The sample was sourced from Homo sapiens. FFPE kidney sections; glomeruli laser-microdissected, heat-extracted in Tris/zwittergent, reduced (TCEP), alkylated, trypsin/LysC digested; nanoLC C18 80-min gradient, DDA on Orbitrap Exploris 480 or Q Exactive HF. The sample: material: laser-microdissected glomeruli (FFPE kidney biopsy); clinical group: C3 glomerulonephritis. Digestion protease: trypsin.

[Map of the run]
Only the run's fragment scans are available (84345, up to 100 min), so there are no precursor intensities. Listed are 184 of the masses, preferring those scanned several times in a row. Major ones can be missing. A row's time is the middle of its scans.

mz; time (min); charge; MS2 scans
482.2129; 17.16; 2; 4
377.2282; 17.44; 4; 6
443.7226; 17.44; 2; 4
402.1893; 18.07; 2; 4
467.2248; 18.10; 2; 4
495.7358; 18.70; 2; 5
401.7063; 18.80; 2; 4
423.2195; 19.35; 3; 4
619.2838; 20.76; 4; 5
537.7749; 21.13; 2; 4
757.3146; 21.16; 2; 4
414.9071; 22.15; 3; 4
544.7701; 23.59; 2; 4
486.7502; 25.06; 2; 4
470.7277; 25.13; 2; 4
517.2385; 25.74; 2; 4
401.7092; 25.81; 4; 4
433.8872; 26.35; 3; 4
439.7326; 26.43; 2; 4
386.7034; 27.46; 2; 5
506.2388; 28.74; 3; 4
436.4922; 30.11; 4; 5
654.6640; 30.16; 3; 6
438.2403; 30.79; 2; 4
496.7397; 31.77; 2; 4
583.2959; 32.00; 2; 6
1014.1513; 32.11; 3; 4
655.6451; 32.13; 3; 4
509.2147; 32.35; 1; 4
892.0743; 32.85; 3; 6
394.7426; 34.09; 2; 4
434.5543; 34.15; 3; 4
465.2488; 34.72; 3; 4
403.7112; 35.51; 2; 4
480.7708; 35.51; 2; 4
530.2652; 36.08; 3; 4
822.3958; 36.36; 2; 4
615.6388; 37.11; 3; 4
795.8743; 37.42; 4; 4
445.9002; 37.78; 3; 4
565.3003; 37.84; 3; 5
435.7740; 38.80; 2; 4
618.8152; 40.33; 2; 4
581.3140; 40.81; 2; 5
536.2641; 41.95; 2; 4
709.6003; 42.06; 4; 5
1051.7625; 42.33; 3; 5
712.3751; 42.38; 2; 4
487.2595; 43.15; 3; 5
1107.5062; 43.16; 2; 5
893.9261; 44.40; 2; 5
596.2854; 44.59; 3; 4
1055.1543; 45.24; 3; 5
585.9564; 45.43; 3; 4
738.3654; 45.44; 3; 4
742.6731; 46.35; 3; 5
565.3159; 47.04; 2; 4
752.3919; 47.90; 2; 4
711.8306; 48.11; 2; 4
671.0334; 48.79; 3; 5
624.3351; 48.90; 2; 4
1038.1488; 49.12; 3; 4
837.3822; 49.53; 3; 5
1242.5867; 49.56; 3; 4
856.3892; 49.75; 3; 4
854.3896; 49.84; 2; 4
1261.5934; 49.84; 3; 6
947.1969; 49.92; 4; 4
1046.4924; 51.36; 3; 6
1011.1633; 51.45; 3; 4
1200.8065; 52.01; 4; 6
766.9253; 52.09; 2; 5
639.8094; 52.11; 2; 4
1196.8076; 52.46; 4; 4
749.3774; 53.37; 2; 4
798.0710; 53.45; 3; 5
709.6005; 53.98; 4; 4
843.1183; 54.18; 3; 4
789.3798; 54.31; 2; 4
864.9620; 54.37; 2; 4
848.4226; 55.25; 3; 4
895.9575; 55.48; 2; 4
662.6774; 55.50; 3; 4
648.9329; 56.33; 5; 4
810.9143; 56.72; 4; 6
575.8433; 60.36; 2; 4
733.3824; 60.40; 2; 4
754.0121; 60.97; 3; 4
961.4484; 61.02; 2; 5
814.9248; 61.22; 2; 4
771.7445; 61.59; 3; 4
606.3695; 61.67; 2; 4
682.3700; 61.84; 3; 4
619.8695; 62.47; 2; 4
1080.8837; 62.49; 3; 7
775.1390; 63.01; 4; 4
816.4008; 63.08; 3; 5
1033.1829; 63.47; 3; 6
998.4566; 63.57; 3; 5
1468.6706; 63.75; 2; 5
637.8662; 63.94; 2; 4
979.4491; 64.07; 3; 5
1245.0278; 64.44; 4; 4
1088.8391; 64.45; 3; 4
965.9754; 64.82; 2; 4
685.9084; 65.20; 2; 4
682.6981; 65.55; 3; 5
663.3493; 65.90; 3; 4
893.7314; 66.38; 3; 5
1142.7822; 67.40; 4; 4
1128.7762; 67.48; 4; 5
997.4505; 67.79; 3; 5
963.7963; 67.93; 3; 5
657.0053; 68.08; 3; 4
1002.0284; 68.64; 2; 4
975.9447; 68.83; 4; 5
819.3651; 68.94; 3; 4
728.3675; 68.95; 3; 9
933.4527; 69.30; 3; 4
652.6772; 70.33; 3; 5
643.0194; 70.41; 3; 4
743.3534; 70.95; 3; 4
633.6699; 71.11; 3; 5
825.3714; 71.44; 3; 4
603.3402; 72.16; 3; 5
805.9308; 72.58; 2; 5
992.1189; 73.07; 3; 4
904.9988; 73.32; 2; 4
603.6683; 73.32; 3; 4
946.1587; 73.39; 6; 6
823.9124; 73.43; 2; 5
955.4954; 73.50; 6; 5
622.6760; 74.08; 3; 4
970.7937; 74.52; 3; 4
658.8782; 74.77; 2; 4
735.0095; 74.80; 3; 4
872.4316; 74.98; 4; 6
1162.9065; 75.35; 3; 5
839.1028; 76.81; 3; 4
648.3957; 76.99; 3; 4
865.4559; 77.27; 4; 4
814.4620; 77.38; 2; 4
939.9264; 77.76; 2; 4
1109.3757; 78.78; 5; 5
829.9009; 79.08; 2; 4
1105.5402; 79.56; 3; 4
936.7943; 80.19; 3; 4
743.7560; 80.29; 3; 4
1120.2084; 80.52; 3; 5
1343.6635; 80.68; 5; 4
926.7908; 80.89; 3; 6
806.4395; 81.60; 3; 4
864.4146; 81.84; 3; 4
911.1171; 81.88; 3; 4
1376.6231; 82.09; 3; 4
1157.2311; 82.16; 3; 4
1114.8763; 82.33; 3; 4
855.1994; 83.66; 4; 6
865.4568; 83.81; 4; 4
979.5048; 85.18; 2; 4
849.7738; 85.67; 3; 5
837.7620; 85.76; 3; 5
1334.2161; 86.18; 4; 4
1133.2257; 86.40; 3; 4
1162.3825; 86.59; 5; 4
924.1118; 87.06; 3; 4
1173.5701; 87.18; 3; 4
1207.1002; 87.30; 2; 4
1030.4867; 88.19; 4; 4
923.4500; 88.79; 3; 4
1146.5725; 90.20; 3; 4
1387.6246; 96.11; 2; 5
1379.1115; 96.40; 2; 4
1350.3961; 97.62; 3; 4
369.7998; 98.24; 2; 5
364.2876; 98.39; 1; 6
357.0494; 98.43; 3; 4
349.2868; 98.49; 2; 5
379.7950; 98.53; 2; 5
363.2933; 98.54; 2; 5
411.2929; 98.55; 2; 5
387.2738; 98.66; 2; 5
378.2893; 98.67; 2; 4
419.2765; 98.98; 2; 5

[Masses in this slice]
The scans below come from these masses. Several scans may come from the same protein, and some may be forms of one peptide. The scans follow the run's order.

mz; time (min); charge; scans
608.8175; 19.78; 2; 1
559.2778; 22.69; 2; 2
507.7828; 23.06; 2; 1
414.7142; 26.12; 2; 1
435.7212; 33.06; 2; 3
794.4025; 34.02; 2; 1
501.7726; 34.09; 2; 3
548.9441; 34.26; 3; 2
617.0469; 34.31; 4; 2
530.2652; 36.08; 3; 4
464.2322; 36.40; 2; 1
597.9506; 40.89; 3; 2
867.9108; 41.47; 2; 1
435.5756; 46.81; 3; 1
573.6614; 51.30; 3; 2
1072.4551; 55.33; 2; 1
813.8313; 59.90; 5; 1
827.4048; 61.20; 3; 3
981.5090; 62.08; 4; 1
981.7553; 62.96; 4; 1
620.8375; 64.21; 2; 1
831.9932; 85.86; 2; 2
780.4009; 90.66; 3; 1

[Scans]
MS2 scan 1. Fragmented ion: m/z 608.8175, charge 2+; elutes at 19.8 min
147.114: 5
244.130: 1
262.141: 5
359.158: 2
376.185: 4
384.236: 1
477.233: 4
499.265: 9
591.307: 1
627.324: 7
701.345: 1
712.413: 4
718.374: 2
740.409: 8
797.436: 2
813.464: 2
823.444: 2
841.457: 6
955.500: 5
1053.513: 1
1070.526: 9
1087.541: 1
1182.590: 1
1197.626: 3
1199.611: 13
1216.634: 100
Putative peptide: RQVDQLTNDK
Confidence: 0.99
Runners-up: none close
Peak assignments:
| m/z | ion |
|---|---|
| 1216.63 | p |
| 1070.53 | b9 |
| 499.27 | b4 |
| 740.41 | b6 |
| 627.32 | b5 |
| 841.46 | b7 |
| 262.14 | y2 |
| 955.50 | b8 |
| 147.11 | y1 |
| 376.19 | y3 |
| 477.23 | y4 |
| 712.41 | a6 |
| 718.37 | y6 |
| 823.44 | b7-H2O |
| 359.16 | y3-NH3 |
| 813.46 | a7 |
| 384.24 | b3 |
| 701.35 | y6-NH3 |
| 244.13 | y2-H2O |

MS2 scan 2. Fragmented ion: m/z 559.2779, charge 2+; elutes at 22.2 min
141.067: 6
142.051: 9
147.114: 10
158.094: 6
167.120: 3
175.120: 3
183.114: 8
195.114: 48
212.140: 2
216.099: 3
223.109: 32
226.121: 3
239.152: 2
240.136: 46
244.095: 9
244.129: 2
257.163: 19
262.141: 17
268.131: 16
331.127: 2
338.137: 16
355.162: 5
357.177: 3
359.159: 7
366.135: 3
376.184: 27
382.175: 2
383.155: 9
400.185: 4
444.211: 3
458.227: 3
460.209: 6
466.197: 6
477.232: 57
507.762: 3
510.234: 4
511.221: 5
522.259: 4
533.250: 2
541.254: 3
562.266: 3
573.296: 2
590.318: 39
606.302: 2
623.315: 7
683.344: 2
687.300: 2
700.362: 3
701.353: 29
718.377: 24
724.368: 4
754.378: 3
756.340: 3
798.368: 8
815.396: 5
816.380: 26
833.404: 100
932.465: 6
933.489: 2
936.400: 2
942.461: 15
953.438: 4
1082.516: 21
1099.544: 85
Relative to scan 1, this peptide measures about 99.08 Da lighter. Shared peaks include that scan's y1, y2, y3, y4 and y6. Shifted by that mass: scan 1's b4 to 400.19 (b3 here).
Putative peptide: [Carbamidomethyl]-QVDQLTNDK
Confidence: 0.80
Runners-up: none close
Peak assignments:
| m/z | ion |
|---|---|
| 833.40 | y7 |
| 477.23 | y4 |
| 590.32 | y5 |
| 701.35 | y6-NH3 |
| 376.18 | y3 |
| 816.38 | y7-NH3 |
| 718.38 | y6 |
| 257.16 | a2 |
| 262.14 | y2 |
| 268.13 | b2-NH3 |
| 147.11 | y1 |
| 244.10 | int. DQ |
| 383.16 | b3-NH3 |
| 359.16 | y3-NH3 |
| 623.32 | b5-H2O |
| 158.09 | a1 |
| 460.21 | y4-NH3 |
| 932.47 | y8 |
| 511.22 | b4-NH3 |
| 815.40 | y7-H2O |
| 400.19 | b3 |
| 953.44 | b8-H2O |
| 724.37 | b6-H2O |
| 510.23 | b4-H2O |
| 458.23 | y8-NH3²⁺ |
| 700.36 | y6-H2O |
| 444.21 | int. LTND |
| 216.10 | int. TN |
| 357.18 | int. DQL |
| 331.13 | int. TND |
| 244.13 | y2-H2O |
| 573.30 | y5-NH3 |
| 382.18 | b3-H2O |

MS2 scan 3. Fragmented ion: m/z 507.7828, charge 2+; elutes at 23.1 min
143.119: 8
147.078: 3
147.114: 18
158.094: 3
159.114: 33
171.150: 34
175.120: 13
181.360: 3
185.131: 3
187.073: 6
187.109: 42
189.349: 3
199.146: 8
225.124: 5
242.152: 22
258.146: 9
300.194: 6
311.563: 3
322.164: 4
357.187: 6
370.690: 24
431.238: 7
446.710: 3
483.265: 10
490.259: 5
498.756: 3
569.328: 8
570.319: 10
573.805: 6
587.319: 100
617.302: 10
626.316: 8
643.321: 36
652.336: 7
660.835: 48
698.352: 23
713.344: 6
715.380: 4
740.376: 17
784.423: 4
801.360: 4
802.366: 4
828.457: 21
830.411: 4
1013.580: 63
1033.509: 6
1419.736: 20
Putative peptide: SVLQPSQQK
Confidence: 0.99
Runners-up: none close
Peak assignments:
| m/z | ion |
|---|---|
| 587.32 | y5 |
| 187.11 | b2 |
| 159.11 | a2 |
| 698.35 | y6-NH3 |
| 828.46 | y7 |
| 147.11 | y1 |
| 258.15 | y2-NH3 |
| 300.19 | b3 |
| 490.26 | y4 |
| 715.38 | y6 |

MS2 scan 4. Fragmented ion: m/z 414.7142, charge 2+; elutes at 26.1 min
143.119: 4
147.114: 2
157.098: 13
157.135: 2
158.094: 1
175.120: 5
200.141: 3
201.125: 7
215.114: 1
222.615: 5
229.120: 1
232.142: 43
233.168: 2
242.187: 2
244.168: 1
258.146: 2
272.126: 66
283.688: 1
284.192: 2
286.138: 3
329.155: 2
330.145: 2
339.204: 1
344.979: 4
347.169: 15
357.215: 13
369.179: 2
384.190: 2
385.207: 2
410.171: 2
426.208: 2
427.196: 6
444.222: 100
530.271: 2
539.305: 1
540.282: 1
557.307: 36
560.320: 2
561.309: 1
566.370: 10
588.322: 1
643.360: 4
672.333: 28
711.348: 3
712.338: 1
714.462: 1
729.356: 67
Putative peptide: K[Formyl]DLPDGR
Confidence: 0.85
Runners-up: none close
Peak assignments:
| m/z | ion |
|---|---|
| 444.22 | y4 |
| 272.13 | b2 |
| 232.14 | y2 |
| 557.31 | y5 |
| 672.33 | y6 |
| 347.17 | y3 |
| 357.22 | a3 |
| 201.13 | int. DL-CO |
| 427.20 | y4-NH3 |
| 222.62 | y4²⁺ |
| 175.12 | y1 |
| 385.21 | b3 |
| 330.15 | y3-NH3 |
| 329.16 | y3-H2O |
| 426.21 | y4-H2O |
| 158.09 | y1-NH3 |
| 229.12 | int. DL |
| 215.11 | y2-NH3 |
| 540.28 | y5-NH3 |

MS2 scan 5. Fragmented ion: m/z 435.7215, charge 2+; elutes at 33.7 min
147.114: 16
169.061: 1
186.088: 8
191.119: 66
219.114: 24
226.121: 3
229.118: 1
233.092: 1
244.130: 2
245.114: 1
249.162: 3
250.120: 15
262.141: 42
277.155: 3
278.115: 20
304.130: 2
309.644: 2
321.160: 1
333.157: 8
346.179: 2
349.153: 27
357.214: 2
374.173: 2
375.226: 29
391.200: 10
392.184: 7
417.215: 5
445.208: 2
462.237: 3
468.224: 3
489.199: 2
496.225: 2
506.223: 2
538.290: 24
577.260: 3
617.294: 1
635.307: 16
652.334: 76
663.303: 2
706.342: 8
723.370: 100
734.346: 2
Putative peptide: FANYIDK
Confidence: 0.99
Runners-up: none close
Peak assignments:
| m/z | ion |
|---|---|
| 723.37 | y6 |
| 652.33 | y5 |
| 191.12 | a2 |
| 262.14 | y2 |
| 375.23 | y3 |
| 349.15 | int. ANY |
| 219.11 | b2 |
| 538.29 | y4 |
| 278.12 | int. NY |
| 635.31 | y5-NH3 |
| 147.11 | y1 |
| 250.12 | int. NY-CO |
| 391.20 | int. NYI |
| 186.09 | int. AN |
| 706.34 | y6-NH3 |
| 333.16 | b3 |
| 392.18 | int. YID |
| 462.24 | int. ANYI |
| 468.22 | a4 |
| 249.16 | int. YI-CO |
| 277.16 | int. YI |
| 244.13 | y2-H2O |
| 357.21 | y3-H2O |
| 496.23 | b4 |
| 229.12 | int. ID |
| 245.11 | y2-NH3 |

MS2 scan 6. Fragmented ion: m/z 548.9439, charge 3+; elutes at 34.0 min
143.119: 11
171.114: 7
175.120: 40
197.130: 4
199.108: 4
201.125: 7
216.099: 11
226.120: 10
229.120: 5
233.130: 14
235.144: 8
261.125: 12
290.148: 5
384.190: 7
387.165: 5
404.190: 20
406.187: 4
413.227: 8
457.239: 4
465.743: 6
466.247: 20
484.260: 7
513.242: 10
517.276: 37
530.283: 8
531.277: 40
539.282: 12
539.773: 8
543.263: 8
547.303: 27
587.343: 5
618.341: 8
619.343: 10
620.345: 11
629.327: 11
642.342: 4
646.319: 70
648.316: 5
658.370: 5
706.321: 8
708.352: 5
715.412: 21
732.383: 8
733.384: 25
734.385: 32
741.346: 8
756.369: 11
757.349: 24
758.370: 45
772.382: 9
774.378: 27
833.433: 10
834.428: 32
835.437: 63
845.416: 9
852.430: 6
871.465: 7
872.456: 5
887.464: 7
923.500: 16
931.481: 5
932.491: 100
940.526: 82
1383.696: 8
Putative peptide: TNEK[Carbamidomethyl]VELQELNDR
Confidence: 0.50
Runners-up: TNE[Carbamidomethyl]KVELQELNDR (confidence 0.15); [Carbamidomethyl]-TNEKVELQELNDR (confidence 0.10)
The doubt is over which residue is modified.
Peak assignments, taking the likeliest candidate:
| m/z | ion |
|---|---|
| 646.32 | y5 |
| 758.37 | b6 |
| 175.12 | y1 |
| 517.28 | y4 |
| 774.38 | y6 |
| 757.35 | y6-NH3 |
| 404.19 | y3 |
| 756.37 | y6-H2O |
| 629.33 | b5 |
| 216.10 | b2 |
| 741.35 | b6-NH3 |
| 887.46 | y7 |
| 871.47 | b7 |
| 290.15 | y2 |
| 387.17 | y3-NH3 |
| 642.34 | y10-NH3²⁺ |

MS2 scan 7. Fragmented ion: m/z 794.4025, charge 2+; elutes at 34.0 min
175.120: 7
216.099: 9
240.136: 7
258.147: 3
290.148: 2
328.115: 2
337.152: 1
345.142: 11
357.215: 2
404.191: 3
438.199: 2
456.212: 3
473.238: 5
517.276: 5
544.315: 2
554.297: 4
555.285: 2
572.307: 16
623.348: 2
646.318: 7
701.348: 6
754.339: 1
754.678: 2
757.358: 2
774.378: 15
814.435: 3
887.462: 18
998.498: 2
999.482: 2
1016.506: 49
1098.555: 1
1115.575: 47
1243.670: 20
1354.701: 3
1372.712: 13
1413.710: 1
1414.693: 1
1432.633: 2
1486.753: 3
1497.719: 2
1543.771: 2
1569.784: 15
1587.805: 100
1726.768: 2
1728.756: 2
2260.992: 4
Putative peptide: TNEKVELQELNDR
Confidence: 0.99
Runners-up: none close
Peak assignments:
| m/z | ion |
|---|---|
| 1587.81 | p |
| 1016.51 | y8 |
| 1115.58 | y9 |
| 1243.67 | y10 |
| 887.46 | y7 |
| 572.31 | b5 |
| 774.38 | y6 |
| 1372.71 | y11 |
| 345.14 | b3 |
| 216.10 | b2 |
| 646.32 | y5 |
| 240.14 | int. EK-H2O |
| 175.12 | y1 |
| 701.35 | b6 |
| 473.24 | b4 |
| 517.28 | y4 |
| 554.30 | b5-H2O |
| 1486.75 | y12 |
| 404.19 | y3 |
| 1354.70 | y11-H2O |
| 814.44 | b7 |
| 456.21 | b4-NH3 |
| 258.15 | int. EK |
| 999.48 | y8-NH3 |
| 328.12 | b3-NH3 |
| 998.50 | y8-H2O |
| 757.36 | y6-NH3 |
| 290.15 | y2 |
| 544.32 | a5 |
| 555.29 | b5-NH3 |
| 357.22 | int. EKV |
| 1098.56 | y9-NH3 |

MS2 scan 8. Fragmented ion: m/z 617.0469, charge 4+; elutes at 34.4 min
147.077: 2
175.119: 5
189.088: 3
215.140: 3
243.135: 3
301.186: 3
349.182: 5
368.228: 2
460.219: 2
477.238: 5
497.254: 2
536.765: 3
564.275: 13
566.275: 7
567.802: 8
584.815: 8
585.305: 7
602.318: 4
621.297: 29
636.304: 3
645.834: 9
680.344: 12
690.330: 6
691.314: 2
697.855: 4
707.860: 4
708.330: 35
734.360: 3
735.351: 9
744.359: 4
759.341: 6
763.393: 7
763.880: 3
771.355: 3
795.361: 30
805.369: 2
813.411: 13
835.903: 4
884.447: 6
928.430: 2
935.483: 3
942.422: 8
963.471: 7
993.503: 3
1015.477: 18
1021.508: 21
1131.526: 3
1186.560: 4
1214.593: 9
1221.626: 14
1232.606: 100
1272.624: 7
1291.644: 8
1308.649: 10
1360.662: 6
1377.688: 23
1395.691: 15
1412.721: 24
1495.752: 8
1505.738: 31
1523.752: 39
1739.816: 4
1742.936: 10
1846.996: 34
Putative peptide: RLLEGEDAHLSSSQFSSGSQSSR
Confidence: 0.99
Runners-up: none close
Peak assignments:
| m/z | ion |
|---|---|
| 1523.75 | b14 |
| 708.33 | y7 |
| 1505.74 | b14-H2O |
| 795.36 | y8 |
| 621.30 | y6 |
| 1377.69 | b13-H2O |
| 1021.51 | b9 |
| 1395.69 | b13 |
| 1221.63 | b11 |
| 564.28 | y5 |
| 813.41 | b7 |
| 1308.65 | b12 |
| 645.83 | b12-H2O²⁺ |
| 735.35 | b21³⁺ |
| 1291.64 | b12-NH3 |
| 942.42 | y9 |
| 567.80 | b10²⁺ |
| 1495.75 | a14 |
| 884.45 | b8 |
| 349.18 | y3 |
| 175.12 | y1 |
| 477.24 | y4 |
| 835.90 | b15²⁺ |
| 1739.82 | b16-H2O |
| 602.32 | b11-H2O²⁺ |
| 243.14 | int. LE |
| 215.14 | int. LE-CO |
| 460.22 | y4-NH3 |

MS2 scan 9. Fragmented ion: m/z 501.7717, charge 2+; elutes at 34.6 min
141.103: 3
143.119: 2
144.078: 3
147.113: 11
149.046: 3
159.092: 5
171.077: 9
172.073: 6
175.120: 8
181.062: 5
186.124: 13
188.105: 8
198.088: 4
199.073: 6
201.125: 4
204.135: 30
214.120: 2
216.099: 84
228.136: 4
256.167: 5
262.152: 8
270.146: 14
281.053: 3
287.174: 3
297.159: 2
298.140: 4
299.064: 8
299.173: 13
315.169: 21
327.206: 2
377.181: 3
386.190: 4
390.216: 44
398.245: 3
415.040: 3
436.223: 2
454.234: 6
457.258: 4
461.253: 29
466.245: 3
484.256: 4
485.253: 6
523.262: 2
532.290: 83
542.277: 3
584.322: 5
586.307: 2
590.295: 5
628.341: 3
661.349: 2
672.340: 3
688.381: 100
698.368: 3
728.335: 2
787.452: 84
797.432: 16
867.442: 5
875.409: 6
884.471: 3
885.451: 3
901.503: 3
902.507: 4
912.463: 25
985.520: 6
Putative peptide: TNVK[Formyl]AAWGK
Confidence: 0.90
Runners-up: none close
Peak assignments:
| m/z | ion |
|---|---|
| 688.38 | y6 |
| 787.45 | y7 |
| 216.10 | b2 |
| 532.29 | y5 |
| 390.22 | y3 |
| 204.14 | y2 |
| 461.25 | y4 |
| 315.17 | b3 |
| 186.12 | y2-H2O |
| 299.17 | int. K[Formyl]AA |
| 147.11 | y1 |
| 188.11 | a2 |
| 454.23 | b4-NH3 |
| 199.07 | b2-NH3 |
| 485.25 | int. K[Formyl]AAW |
| 159.09 | Imm-W |
| 256.17 | int. VK[Formyl] |
| 198.09 | b2-H2O |
| 298.14 | b3-NH3 |
| 228.14 | int. K[Formyl]A |
| 398.25 | int. VK[Formyl]AA |
| 884.47 | y8-NH3 |
| 901.50 | y8 |
| 287.17 | a3 |
| 214.12 | int. NV |
| 327.21 | int. VK[Formyl]A |
| 297.16 | b3-H2O |

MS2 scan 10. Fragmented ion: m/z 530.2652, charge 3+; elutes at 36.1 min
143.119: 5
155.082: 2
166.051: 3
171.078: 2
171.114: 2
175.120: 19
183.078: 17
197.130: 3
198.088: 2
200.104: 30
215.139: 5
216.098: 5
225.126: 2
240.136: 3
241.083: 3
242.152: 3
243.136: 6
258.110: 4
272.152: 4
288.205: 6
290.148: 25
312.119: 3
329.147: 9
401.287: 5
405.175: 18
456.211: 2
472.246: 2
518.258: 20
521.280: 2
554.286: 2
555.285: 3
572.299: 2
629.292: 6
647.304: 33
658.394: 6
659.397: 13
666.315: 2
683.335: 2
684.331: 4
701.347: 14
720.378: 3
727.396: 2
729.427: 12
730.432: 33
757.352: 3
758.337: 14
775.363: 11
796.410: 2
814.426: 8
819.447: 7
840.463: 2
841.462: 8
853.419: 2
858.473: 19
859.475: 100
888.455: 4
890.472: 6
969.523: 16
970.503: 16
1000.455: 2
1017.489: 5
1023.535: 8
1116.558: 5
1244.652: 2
Compared with scan 7, this peptide measures about 0.98 Da heavier. Shared peaks include that scan's b2, b5, b6, b7, y1 and y2. Shifted by that mass: scan 7's y3 to 405.18, y4 to 518.26, y5 to 647.30, y6 to 775.36, y7 to 888.46.
Putative peptide: TNEKVELQELN[Deamidated]DR
Confidence: 0.99
Runners-up: none close
Peak assignments:
| m/z | ion |
|---|---|
| 647.30 | y5 |
| 290.15 | y2 |
| 518.26 | y4 |
| 175.12 | y1 |
| 405.18 | y3 |
| 758.34 | y6-NH3 |
| 701.35 | b6 |
| 775.36 | y6 |
| 814.43 | b7 |
| 629.29 | y5-H2O |
| 1017.49 | y8 |
| 216.10 | b2 |
| 1116.56 | y9 |
| 684.33 | b6-NH3 |
| 888.46 | y7 |
| 555.29 | b5-NH3 |
| 757.35 | y6-H2O |
| 1244.65 | y10 |
| 572.30 | b5 |
| 1000.46 | y8-NH3 |
| 456.21 | b4-NH3 |
| 683.34 | b6-H2O |
| 198.09 | b2-H2O |

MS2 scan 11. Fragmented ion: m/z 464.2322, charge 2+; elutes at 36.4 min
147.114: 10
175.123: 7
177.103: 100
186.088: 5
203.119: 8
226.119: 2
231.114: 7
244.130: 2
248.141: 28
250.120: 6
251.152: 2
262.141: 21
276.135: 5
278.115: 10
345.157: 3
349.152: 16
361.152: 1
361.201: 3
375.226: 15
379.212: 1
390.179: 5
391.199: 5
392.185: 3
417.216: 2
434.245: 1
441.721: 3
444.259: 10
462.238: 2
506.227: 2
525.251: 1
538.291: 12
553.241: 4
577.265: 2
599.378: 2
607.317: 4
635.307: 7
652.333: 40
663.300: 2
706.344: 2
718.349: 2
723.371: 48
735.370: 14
Against scan 5, this peptide measures about 57.02 Da heavier. Recurring here: that scan's y1, y2, y3, y4, y5 and y6. Moved by the same mass: scan 5's b2 to 276.14, b3 to 390.18, b4 to 553.24.
Putative peptide: [Carbamidomethyl]-FANYIDK
Confidence: 0.85
Runners-up: none close
Peak assignments:
| m/z | ion |
|---|---|
| 177.10 | a1 |
| 723.37 | y6 |
| 652.33 | y5 |
| 248.14 | a2 |
| 262.14 | y2 |
| 349.15 | int. ANY |
| 375.23 | y3 |
| 538.29 | y4 |
| 278.12 | int. NY |
| 147.11 | y1 |
| 635.31 | y5-NH3 |
| 250.12 | int. NY-CO |
| 390.18 | b3 |
| 276.14 | b2 |
| 391.20 | int. NYI |
| 186.09 | int. AN |
| 553.24 | b4 |
| 392.19 | int. YID |
| 244.13 | y2-H2O |
| 506.23 | int. NYID |
| 706.34 | y6-NH3 |
| 462.24 | int. ANYI |
| 525.25 | a4 |

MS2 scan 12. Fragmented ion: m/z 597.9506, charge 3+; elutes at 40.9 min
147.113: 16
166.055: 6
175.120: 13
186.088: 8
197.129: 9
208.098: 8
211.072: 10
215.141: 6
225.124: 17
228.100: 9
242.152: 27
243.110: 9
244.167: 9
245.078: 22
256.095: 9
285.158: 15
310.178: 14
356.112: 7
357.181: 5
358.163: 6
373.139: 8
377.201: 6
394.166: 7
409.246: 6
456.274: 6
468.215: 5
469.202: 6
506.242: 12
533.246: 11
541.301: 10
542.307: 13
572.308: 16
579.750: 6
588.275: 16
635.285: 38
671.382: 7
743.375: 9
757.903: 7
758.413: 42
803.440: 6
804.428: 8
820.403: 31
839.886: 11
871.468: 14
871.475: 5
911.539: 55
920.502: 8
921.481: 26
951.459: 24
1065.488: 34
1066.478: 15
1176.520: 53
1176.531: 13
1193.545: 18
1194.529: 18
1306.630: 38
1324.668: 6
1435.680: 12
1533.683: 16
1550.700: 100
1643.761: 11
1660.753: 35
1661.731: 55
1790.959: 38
Putative peptide: LQDEIQNMK[Carbamidomethyl]EEMAR
Confidence: 0.75
Runners-up: none close
Peak assignments:
| m/z | ion |
|---|---|
| 1550.70 | y12 |
| 1661.73 | y13-NH3 |
| 1176.52 | y9-NH3 |
| 635.29 | y5 |
| 1306.63 | y10 |
| 1660.75 | y13-H2O |
| 1065.49 | y8 |
| 820.40 | y6 |
| 242.15 | b2 |
| 245.08 | int. DE |
| 1193.55 | y9 |
| 225.12 | b2-NH3 |
| 1533.68 | y12-NH3 |
| 588.28 | y9-H2O²⁺ |
| 175.12 | y1 |
| 506.24 | y4 |
| 1435.68 | y11 |
| 533.25 | y8²⁺ |
| 839.89 | y13²⁺ |
| 243.11 | int. QN |
| 373.14 | int. QDE |
| 358.16 | int. DEI |
| 469.20 | b4-NH3 |
| 377.20 | y3 |
| 468.22 | b4-H2O |
| 357.18 | b3 |

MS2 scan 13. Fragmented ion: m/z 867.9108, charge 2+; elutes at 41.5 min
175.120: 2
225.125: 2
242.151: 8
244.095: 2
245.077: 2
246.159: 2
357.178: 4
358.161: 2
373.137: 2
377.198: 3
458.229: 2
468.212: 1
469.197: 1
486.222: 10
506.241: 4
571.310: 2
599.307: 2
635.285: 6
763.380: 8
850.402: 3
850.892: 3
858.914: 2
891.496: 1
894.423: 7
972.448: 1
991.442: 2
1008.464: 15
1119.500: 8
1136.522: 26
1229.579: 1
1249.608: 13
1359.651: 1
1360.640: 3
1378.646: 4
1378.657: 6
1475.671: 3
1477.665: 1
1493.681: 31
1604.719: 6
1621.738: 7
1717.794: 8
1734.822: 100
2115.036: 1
Putative peptide: LQDEIQNMKEEMAR
Confidence: 0.99
Runners-up: none close
Peak assignments:
| m/z | ion |
|---|---|
| 1734.82 | p |
| 1493.68 | y12 |
| 1136.52 | y9 |
| 1008.46 | y8 |
| 1249.61 | y10 |
| 486.22 | b4 |
| 242.15 | b2 |
| 1119.50 | y9-NH3 |
| 763.38 | y6 |
| 1621.74 | y13 |
| 894.42 | y7 |
| 1604.72 | y13-NH3 |
| 635.29 | y5 |
| 357.18 | b3 |
| 506.24 | y4 |
| 1378.65 | y11 |
| 377.20 | y3 |
| 1360.64 | y11-H2O |
| 1475.67 | y12-H2O |
| 175.12 | y1 |
| 599.31 | b5 |
| 373.14 | int. QDE |
| 225.13 | b2-NH3 |
| 858.91 | p-H2O²⁺ |
| 458.23 | a4 |
| 358.16 | int. DEI |
| 571.31 | a5 |
| 244.10 | int. QD |
| 991.44 | y8-NH3 |
| 245.08 | int. DE |
| 246.16 | y2 |
| 469.20 | b4-NH3 |
| 972.45 | b8 |
| 468.21 | b4-H2O |
| 1229.58 | b10 |

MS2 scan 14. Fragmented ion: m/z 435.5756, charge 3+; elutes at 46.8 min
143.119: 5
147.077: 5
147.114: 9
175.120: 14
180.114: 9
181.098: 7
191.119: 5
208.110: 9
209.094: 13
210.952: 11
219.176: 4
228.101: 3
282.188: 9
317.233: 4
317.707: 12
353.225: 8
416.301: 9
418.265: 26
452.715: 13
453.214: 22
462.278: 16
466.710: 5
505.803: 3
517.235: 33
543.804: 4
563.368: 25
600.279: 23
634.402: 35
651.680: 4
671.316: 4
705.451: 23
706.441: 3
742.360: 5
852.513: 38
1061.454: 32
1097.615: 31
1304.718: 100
Putative peptide: KPDQMAALFKR
Confidence: 0.70
Runners-up: none close
Peak assignments:
| m/z | ion |
|---|---|
| 1304.72 | p |
| 634.40 | y5 |
| 563.37 | y4 |
| 600.28 | b5 |
| 705.45 | y6 |
| 175.12 | y1 |
| 317.71 | y5²⁺ |
| 282.19 | y4²⁺ |
| 353.23 | y6²⁺ |
| 742.36 | b7 |
| 671.32 | b6 |

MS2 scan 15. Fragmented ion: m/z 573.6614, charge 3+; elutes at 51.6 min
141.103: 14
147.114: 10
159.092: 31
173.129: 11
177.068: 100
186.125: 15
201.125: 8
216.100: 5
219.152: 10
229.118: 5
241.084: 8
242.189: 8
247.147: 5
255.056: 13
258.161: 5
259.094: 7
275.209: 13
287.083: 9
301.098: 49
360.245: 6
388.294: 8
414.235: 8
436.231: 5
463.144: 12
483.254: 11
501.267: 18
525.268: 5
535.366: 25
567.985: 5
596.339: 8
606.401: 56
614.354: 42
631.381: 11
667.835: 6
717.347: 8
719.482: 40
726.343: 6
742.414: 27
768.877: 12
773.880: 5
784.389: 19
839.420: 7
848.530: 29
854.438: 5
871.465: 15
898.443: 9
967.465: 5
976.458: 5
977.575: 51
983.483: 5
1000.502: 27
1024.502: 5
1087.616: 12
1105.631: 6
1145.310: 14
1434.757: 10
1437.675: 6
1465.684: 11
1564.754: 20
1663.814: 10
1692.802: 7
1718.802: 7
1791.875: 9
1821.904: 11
Putative peptide: [Carbamidomethyl]-KVESLQEEIAFLKK
Confidence: 0.85
Runners-up: K[Carbamidomethyl]VESLQEEIAFLKK (confidence 0.05)
The doubt is over which residue is modified.
Peak assignments, taking the likeliest candidate:
| m/z | ion |
|---|---|
| 606.40 | y5 |
| 977.58 | y8 |
| 614.35 | b5 |
| 719.48 | y6 |
| 848.53 | y7 |
| 1000.50 | b8 |
| 742.41 | b6 |
| 535.37 | y4 |
| 501.27 | b4 |
| 186.13 | b1 |
| 871.47 | b7 |
| 275.21 | y2 |
| 1087.62 | y9-H2O |
| 173.13 | int. SL-CO |
| 483.25 | b4-H2O |
| 147.11 | y1 |
| 388.29 | y3 |
| 596.34 | b5-H2O |
| 414.24 | b3 |
| 241.08 | int. EE-H2O |
| 201.13 | int. SL |
| 242.19 | int. LK |
| 259.09 | int. EE |
| 360.25 | y6²⁺ |
| 1105.63 | y9 |
| 436.23 | b7²⁺ |
| 229.12 | int. VE |
| 854.44 | b7-NH3 |
| 983.48 | b8-NH3 |
| 567.99 | p-NH3³⁺ |

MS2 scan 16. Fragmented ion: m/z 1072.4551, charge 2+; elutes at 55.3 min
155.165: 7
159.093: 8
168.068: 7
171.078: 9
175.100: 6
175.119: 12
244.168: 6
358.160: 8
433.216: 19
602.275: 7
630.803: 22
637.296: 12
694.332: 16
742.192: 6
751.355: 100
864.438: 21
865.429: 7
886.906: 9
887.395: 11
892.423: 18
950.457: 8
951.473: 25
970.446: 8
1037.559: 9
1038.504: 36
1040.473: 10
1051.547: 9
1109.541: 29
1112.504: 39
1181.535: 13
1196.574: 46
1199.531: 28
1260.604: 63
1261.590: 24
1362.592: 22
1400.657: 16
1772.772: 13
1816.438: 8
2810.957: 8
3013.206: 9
Putative peptide: no confident match

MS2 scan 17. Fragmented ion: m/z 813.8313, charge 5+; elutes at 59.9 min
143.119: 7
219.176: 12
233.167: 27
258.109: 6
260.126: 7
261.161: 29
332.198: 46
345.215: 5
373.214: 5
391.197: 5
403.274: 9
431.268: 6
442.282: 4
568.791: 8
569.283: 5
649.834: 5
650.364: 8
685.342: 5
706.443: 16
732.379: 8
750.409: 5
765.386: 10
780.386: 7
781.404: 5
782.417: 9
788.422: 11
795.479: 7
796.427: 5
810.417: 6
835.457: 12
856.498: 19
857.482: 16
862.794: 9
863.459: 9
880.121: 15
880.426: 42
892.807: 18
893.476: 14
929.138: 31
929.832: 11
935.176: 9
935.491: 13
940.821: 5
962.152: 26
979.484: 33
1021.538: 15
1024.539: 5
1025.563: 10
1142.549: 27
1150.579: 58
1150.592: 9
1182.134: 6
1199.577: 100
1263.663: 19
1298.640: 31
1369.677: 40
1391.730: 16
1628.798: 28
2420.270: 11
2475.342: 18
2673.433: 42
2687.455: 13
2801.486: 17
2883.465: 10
Putative peptide: K[Methyl]LHEEEIQELQAQIQEQHVQIDVDVSKPDLTAALR
Confidence: 0.35
Runners-up: none close
Peak assignments:
| m/z | ion |
|---|---|
| 1150.58 | b9 |
| 1263.66 | b10 |
| 856.50 | y8 |
| 2475.34 | y22 |
| 1391.73 | b11 |
| 1021.54 | b8 |
| 893.48 | b7 |
| 780.39 | b6 |
| 750.41 | y14²⁺ |

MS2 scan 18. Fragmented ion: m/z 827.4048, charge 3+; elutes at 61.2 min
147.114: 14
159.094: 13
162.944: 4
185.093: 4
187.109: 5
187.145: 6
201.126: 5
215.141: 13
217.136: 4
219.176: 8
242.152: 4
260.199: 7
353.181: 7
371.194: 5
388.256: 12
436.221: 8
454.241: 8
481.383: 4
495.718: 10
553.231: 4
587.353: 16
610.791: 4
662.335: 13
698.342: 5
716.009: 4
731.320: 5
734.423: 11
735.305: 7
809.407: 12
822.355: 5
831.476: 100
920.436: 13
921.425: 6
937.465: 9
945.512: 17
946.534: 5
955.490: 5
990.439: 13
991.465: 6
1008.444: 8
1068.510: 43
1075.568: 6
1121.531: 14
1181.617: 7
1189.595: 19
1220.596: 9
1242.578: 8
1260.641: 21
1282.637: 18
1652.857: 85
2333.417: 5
Putative peptide: VSN[Deamidated]GAGTM[Oxidation]SVSLVADENPFAQGALK
Confidence: 0.90
Runners-up: none close
Peak assignments:
| m/z | ion |
|---|---|
| 831.48 | y8 |
| 1260.64 | y12 |
| 1189.60 | y11 |
| 945.51 | y9 |
| 587.35 | y6 |
| 1121.53 | b12 |
| 147.11 | y1 |
| 990.44 | b11-H2O |
| 388.26 | y4 |
| 734.42 | y7 |
| 1220.60 | b13 |
| 1008.44 | b11 |
| 735.31 | b8 |
| 260.20 | y2 |
| 201.13 | int. SL |
| 187.11 | b2 |
| 242.15 | int. GAL |

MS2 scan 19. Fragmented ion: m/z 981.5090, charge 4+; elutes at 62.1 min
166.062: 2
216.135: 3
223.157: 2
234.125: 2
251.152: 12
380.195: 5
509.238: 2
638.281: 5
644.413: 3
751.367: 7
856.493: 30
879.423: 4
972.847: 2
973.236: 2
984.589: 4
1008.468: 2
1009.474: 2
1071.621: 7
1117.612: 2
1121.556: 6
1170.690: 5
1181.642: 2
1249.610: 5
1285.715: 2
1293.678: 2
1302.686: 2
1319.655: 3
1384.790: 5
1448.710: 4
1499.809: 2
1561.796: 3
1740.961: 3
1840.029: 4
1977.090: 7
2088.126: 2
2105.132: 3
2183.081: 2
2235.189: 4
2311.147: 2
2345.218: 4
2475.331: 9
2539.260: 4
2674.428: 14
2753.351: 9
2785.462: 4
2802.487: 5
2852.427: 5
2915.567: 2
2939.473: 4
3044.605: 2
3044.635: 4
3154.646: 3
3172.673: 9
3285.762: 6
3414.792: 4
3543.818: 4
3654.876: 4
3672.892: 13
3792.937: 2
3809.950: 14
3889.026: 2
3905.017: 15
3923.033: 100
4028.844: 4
Putative peptide: LHEEEIQELQAQIQEQHVQIDVDVSKPDLTAALR
Confidence: 0.99
Runners-up: none close
Peak assignments:
| m/z | ion |
|---|---|
| 3923.03 | p |
| 856.49 | y8 |
| 3809.95 | y33 |
| 2674.43 | y24 |
| 3672.89 | y32 |
| 251.15 | b2 |
| 3172.67 | y28 |
| 2753.35 | b23 |
| 2475.33 | y22 |
| 1977.09 | y18 |
| 751.37 | b6 |
| 1071.62 | y10 |
| 1121.56 | b9 |
| 3285.76 | y29 |
| 2802.49 | y25 |
| 638.28 | b5 |
| 1249.61 | b10 |
| 1384.79 | y13 |
| 2852.43 | b24 |
| 380.20 | b3 |
| 1170.69 | y11 |
| 3654.88 | y32-H2O |
| 1448.71 | b12 |
| 879.42 | b7 |
| 2345.22 | y21-NH3 |
| 2939.47 | b25 |
| 3414.79 | y30 |
| 984.59 | y9 |
| 1840.03 | y17 |
| 2785.46 | y25-NH3 |
| 2539.26 | b21 |
| 3543.82 | y31 |
| 216.14 | int. SK |
| 3154.65 | y28-H2O |
| 1740.96 | y16 |
| 2105.13 | y19 |
| 1319.66 | b22²⁺ |
| 1561.80 | b13 |
| 644.41 | y6 |
| 2311.15 | b19 |
| 3044.61 | y27 |
| 2915.57 | y26 |
| 1009.47 | b8+i |
| 1499.81 | y14 |
| 509.24 | b4 |
| 1293.68 | y23-NH3²⁺ |
| 1008.47 | b8 |
| 2088.13 | y19-NH3 |
| 3792.94 | y33-NH3 |
| 223.16 | a2 |
| 1285.72 | y12 |
| 2183.08 | b18 |

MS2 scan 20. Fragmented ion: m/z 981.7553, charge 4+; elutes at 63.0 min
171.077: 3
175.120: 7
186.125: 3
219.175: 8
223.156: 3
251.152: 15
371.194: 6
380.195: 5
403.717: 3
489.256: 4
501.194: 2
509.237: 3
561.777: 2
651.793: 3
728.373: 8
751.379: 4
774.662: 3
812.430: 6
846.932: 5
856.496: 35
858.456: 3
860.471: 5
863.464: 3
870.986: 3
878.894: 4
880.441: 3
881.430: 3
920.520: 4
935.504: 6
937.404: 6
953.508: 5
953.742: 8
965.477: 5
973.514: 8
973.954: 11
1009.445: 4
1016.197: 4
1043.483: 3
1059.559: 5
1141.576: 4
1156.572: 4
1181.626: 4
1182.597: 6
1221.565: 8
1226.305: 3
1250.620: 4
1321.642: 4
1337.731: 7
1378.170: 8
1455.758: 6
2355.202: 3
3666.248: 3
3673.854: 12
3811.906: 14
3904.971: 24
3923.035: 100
Relative to scan 19, the neutral mass is about 0.99 Da heavier. Shared peaks include that scan's b2, b3, b4, b6 and y8. Moved by the same mass: that scan's b8 to 1009.45, y32 to 3673.85.
Putative peptide: LHEEEIQ[Deamidated]ELQAQIQEQHVQIDVDVSKPDLTAALR
Confidence: 0.85
Runners-up: none close
Peak assignments:
| m/z | ion |
|---|---|
| 856.50 | y8 |
| 251.15 | b2 |
| 3673.85 | y32 |
| 1337.73 | y24²⁺ |
| 175.12 | y1 |
| 371.19 | int. ELQ |
| 965.48 | b16-H2O²⁺ |
| 380.20 | b3 |
| 1321.64 | b11 |
| 1181.63 | y21²⁺ |
| 1156.57 | b19²⁺ |
| 1250.62 | b33³⁺ |
| 1009.45 | b8 |
| 920.52 | y17²⁺ |
| 751.38 | b6 |
| 880.44 | b22³⁺ |
| 870.99 | y16²⁺ |
| 509.24 | b4 |
| 223.16 | a2 |
| 561.78 | b9²⁺ |

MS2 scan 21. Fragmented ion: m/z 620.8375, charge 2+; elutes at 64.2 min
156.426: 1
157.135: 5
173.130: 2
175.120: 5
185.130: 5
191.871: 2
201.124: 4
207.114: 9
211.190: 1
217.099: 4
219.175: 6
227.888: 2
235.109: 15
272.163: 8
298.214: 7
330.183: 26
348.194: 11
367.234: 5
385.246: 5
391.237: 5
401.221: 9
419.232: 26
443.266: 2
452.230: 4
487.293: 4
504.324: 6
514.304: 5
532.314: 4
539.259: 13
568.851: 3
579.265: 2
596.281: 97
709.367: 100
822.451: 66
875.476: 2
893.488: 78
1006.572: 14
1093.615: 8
Putative peptide: FSIAILGSYNR
Confidence: 0.99
Runners-up: none close
Peak assignments:
| m/z | ion |
|---|---|
| 709.37 | y6 |
| 596.28 | y5 |
| 893.49 | y8 |
| 822.45 | y7 |
| 419.23 | b4 |
| 330.18 | b3-H2O |
| 235.11 | b2 |
| 1006.57 | y9 |
| 539.26 | y4 |
| 348.19 | b3 |
| 401.22 | b4-H2O |
| 207.11 | a2 |
| 1093.62 | y10 |
| 272.16 | int. SIA |
| 298.21 | int. IAI |
| 504.32 | a5 |
| 391.24 | a4 |
| 175.12 | y1 |
| 185.13 | int. IA |
| 385.25 | int. SIAI |
| 514.30 | b5-H2O |
| 157.14 | int. IA-CO |
| 452.23 | y3 |
| 201.12 | int. SI |
| 217.10 | b2-H2O |
| 532.31 | b5 |
| 173.13 | int. SI-CO |
| 875.48 | y8-H2O |

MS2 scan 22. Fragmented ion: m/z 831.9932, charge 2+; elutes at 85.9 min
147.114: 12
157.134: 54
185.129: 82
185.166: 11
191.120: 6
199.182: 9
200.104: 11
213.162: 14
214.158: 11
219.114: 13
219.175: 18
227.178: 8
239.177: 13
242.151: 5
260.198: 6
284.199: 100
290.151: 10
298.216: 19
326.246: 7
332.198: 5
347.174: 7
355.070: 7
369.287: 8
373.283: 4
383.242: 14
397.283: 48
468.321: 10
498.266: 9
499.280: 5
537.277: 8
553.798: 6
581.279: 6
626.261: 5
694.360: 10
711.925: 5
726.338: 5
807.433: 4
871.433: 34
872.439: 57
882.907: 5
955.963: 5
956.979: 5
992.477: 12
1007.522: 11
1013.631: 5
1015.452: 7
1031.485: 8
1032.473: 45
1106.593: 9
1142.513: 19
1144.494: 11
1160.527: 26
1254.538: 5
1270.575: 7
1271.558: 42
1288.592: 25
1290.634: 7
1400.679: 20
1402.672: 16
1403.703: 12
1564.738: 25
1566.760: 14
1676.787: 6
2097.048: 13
Putative peptide: ALTGH[Carbamidomethyl]LEEVVLALLK
Confidence: 0.55
Runners-up: [Carbamidomethyl]-ALTGHLEEVVLALLK (confidence 0.20)
The doubt is over which residue is modified.
Peak assignments, taking the likeliest candidate:
| m/z | ion |
|---|---|
| 185.13 | b2 |
| 157.13 | a2 |
| 147.11 | y1 |
| 1007.52 | b9 |
| 1106.59 | b10 |
| 537.28 | b5 |
| 553.80 | b10²⁺ |
| 260.20 | y2 |
| 1013.63 | y9 |
| 373.28 | y3 |

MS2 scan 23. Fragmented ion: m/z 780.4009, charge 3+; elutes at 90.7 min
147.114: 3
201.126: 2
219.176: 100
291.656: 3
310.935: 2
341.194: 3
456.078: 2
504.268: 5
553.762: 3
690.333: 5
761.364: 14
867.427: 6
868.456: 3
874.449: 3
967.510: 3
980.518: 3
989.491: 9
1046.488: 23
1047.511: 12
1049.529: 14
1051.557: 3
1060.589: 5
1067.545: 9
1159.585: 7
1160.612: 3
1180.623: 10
Putative peptide: KIDFSEFLSLLGDIAADYH[Carbamidomethyl]K
Confidence: 0.75
Runners-up: none close
Peak assignments:
| m/z | ion |
|---|---|
| 1046.49 | y9 |
| 1049.53 | y18²⁺ |
| 761.36 | y6 |
| 1180.62 | b10 |
| 1067.55 | b9 |
| 989.49 | y8 |
| 1159.59 | y10 |
| 867.43 | b7 |
| 690.33 | y5 |
| 504.27 | y3 |
| 874.45 | y7 |
| 980.52 | b8 |
| 147.11 | y1 |
| 341.19 | y2 |

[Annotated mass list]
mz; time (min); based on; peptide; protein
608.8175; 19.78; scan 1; RQVDQLTNDK; VIM
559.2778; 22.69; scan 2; [Carbamidomethyl]-QVDQLTNDK (uncertain); VIM, if the peptide is right
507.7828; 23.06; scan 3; SVLQPSQQK; NCKAP1
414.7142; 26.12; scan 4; K[Formyl]DLPDGR; TTN
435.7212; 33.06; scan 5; FANYIDK; VIM
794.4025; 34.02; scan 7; TNEKVELQELNDR; VIM (or a close relative)
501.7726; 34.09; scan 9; TNVK[Formyl]AAWGK; HBA1 (or a close relative)
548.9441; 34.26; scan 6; TNEK[Carbamidomethyl]VELQELNDR (only a guess); VIM (or a close relative), if the peptide is right
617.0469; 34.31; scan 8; RLLEGEDAHLSSSQFSSGSQSSR; KRT14 (or a close relative), a contaminant
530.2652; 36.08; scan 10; TNEKVELQELN[Deamidated]DR; VIM (or a close relative)
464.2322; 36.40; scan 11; [Carbamidomethyl]-FANYIDK; VIM
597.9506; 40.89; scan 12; LQDEIQNMK[Carbamidomethyl]EEMAR (uncertain); VIM, if the peptide is right
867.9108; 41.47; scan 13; LQDEIQNMKEEMAR; VIM
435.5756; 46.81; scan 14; KPDQMAALFKR (uncertain); NCKAP1, if the peptide is right
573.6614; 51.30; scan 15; [Carbamidomethyl]-KVESLQEEIAFLKK (site uncertain); VIM
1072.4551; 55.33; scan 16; not assigned; -
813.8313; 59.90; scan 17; K[Methyl]LHEEEIQELQAQIQEQHVQIDVDVSKPDLTAALR (only a guess); VIM, if the peptide is right
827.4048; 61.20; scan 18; VSN[Deamidated]GAGTM[Oxidation]SVSLVADENPFAQGALK; GSN
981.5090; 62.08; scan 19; LHEEEIQELQAQIQEQHVQIDVDVSKPDLTAALR; VIM
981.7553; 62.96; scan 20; LHEEEIQ[Deamidated]ELQAQIQEQHVQIDVDVSKPDLTAALR; VIM
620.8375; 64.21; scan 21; FSIAILGSYNR; ITGA1
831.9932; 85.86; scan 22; ALTGH[Carbamidomethyl]LEEVVLALLK (uncertain); ANXA1, if the peptide is right
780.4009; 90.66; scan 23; KIDFSEFLSLLGDIAADYH[Carbamidomethyl]K (uncertain); S100A7A, if the peptide is right

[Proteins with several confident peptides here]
- Scans 1, 5, 7, 10, 11, 13, 15, 19 and 20: 6 peptides of Vimentin (VIM, P08670). These scans cover residues 101-120, 159-168, 223-270 and 365-378 of its 466 residues. 1 of the peptides could also come from a close relative. Scans 2, 6, 12 and 17 may belong here too.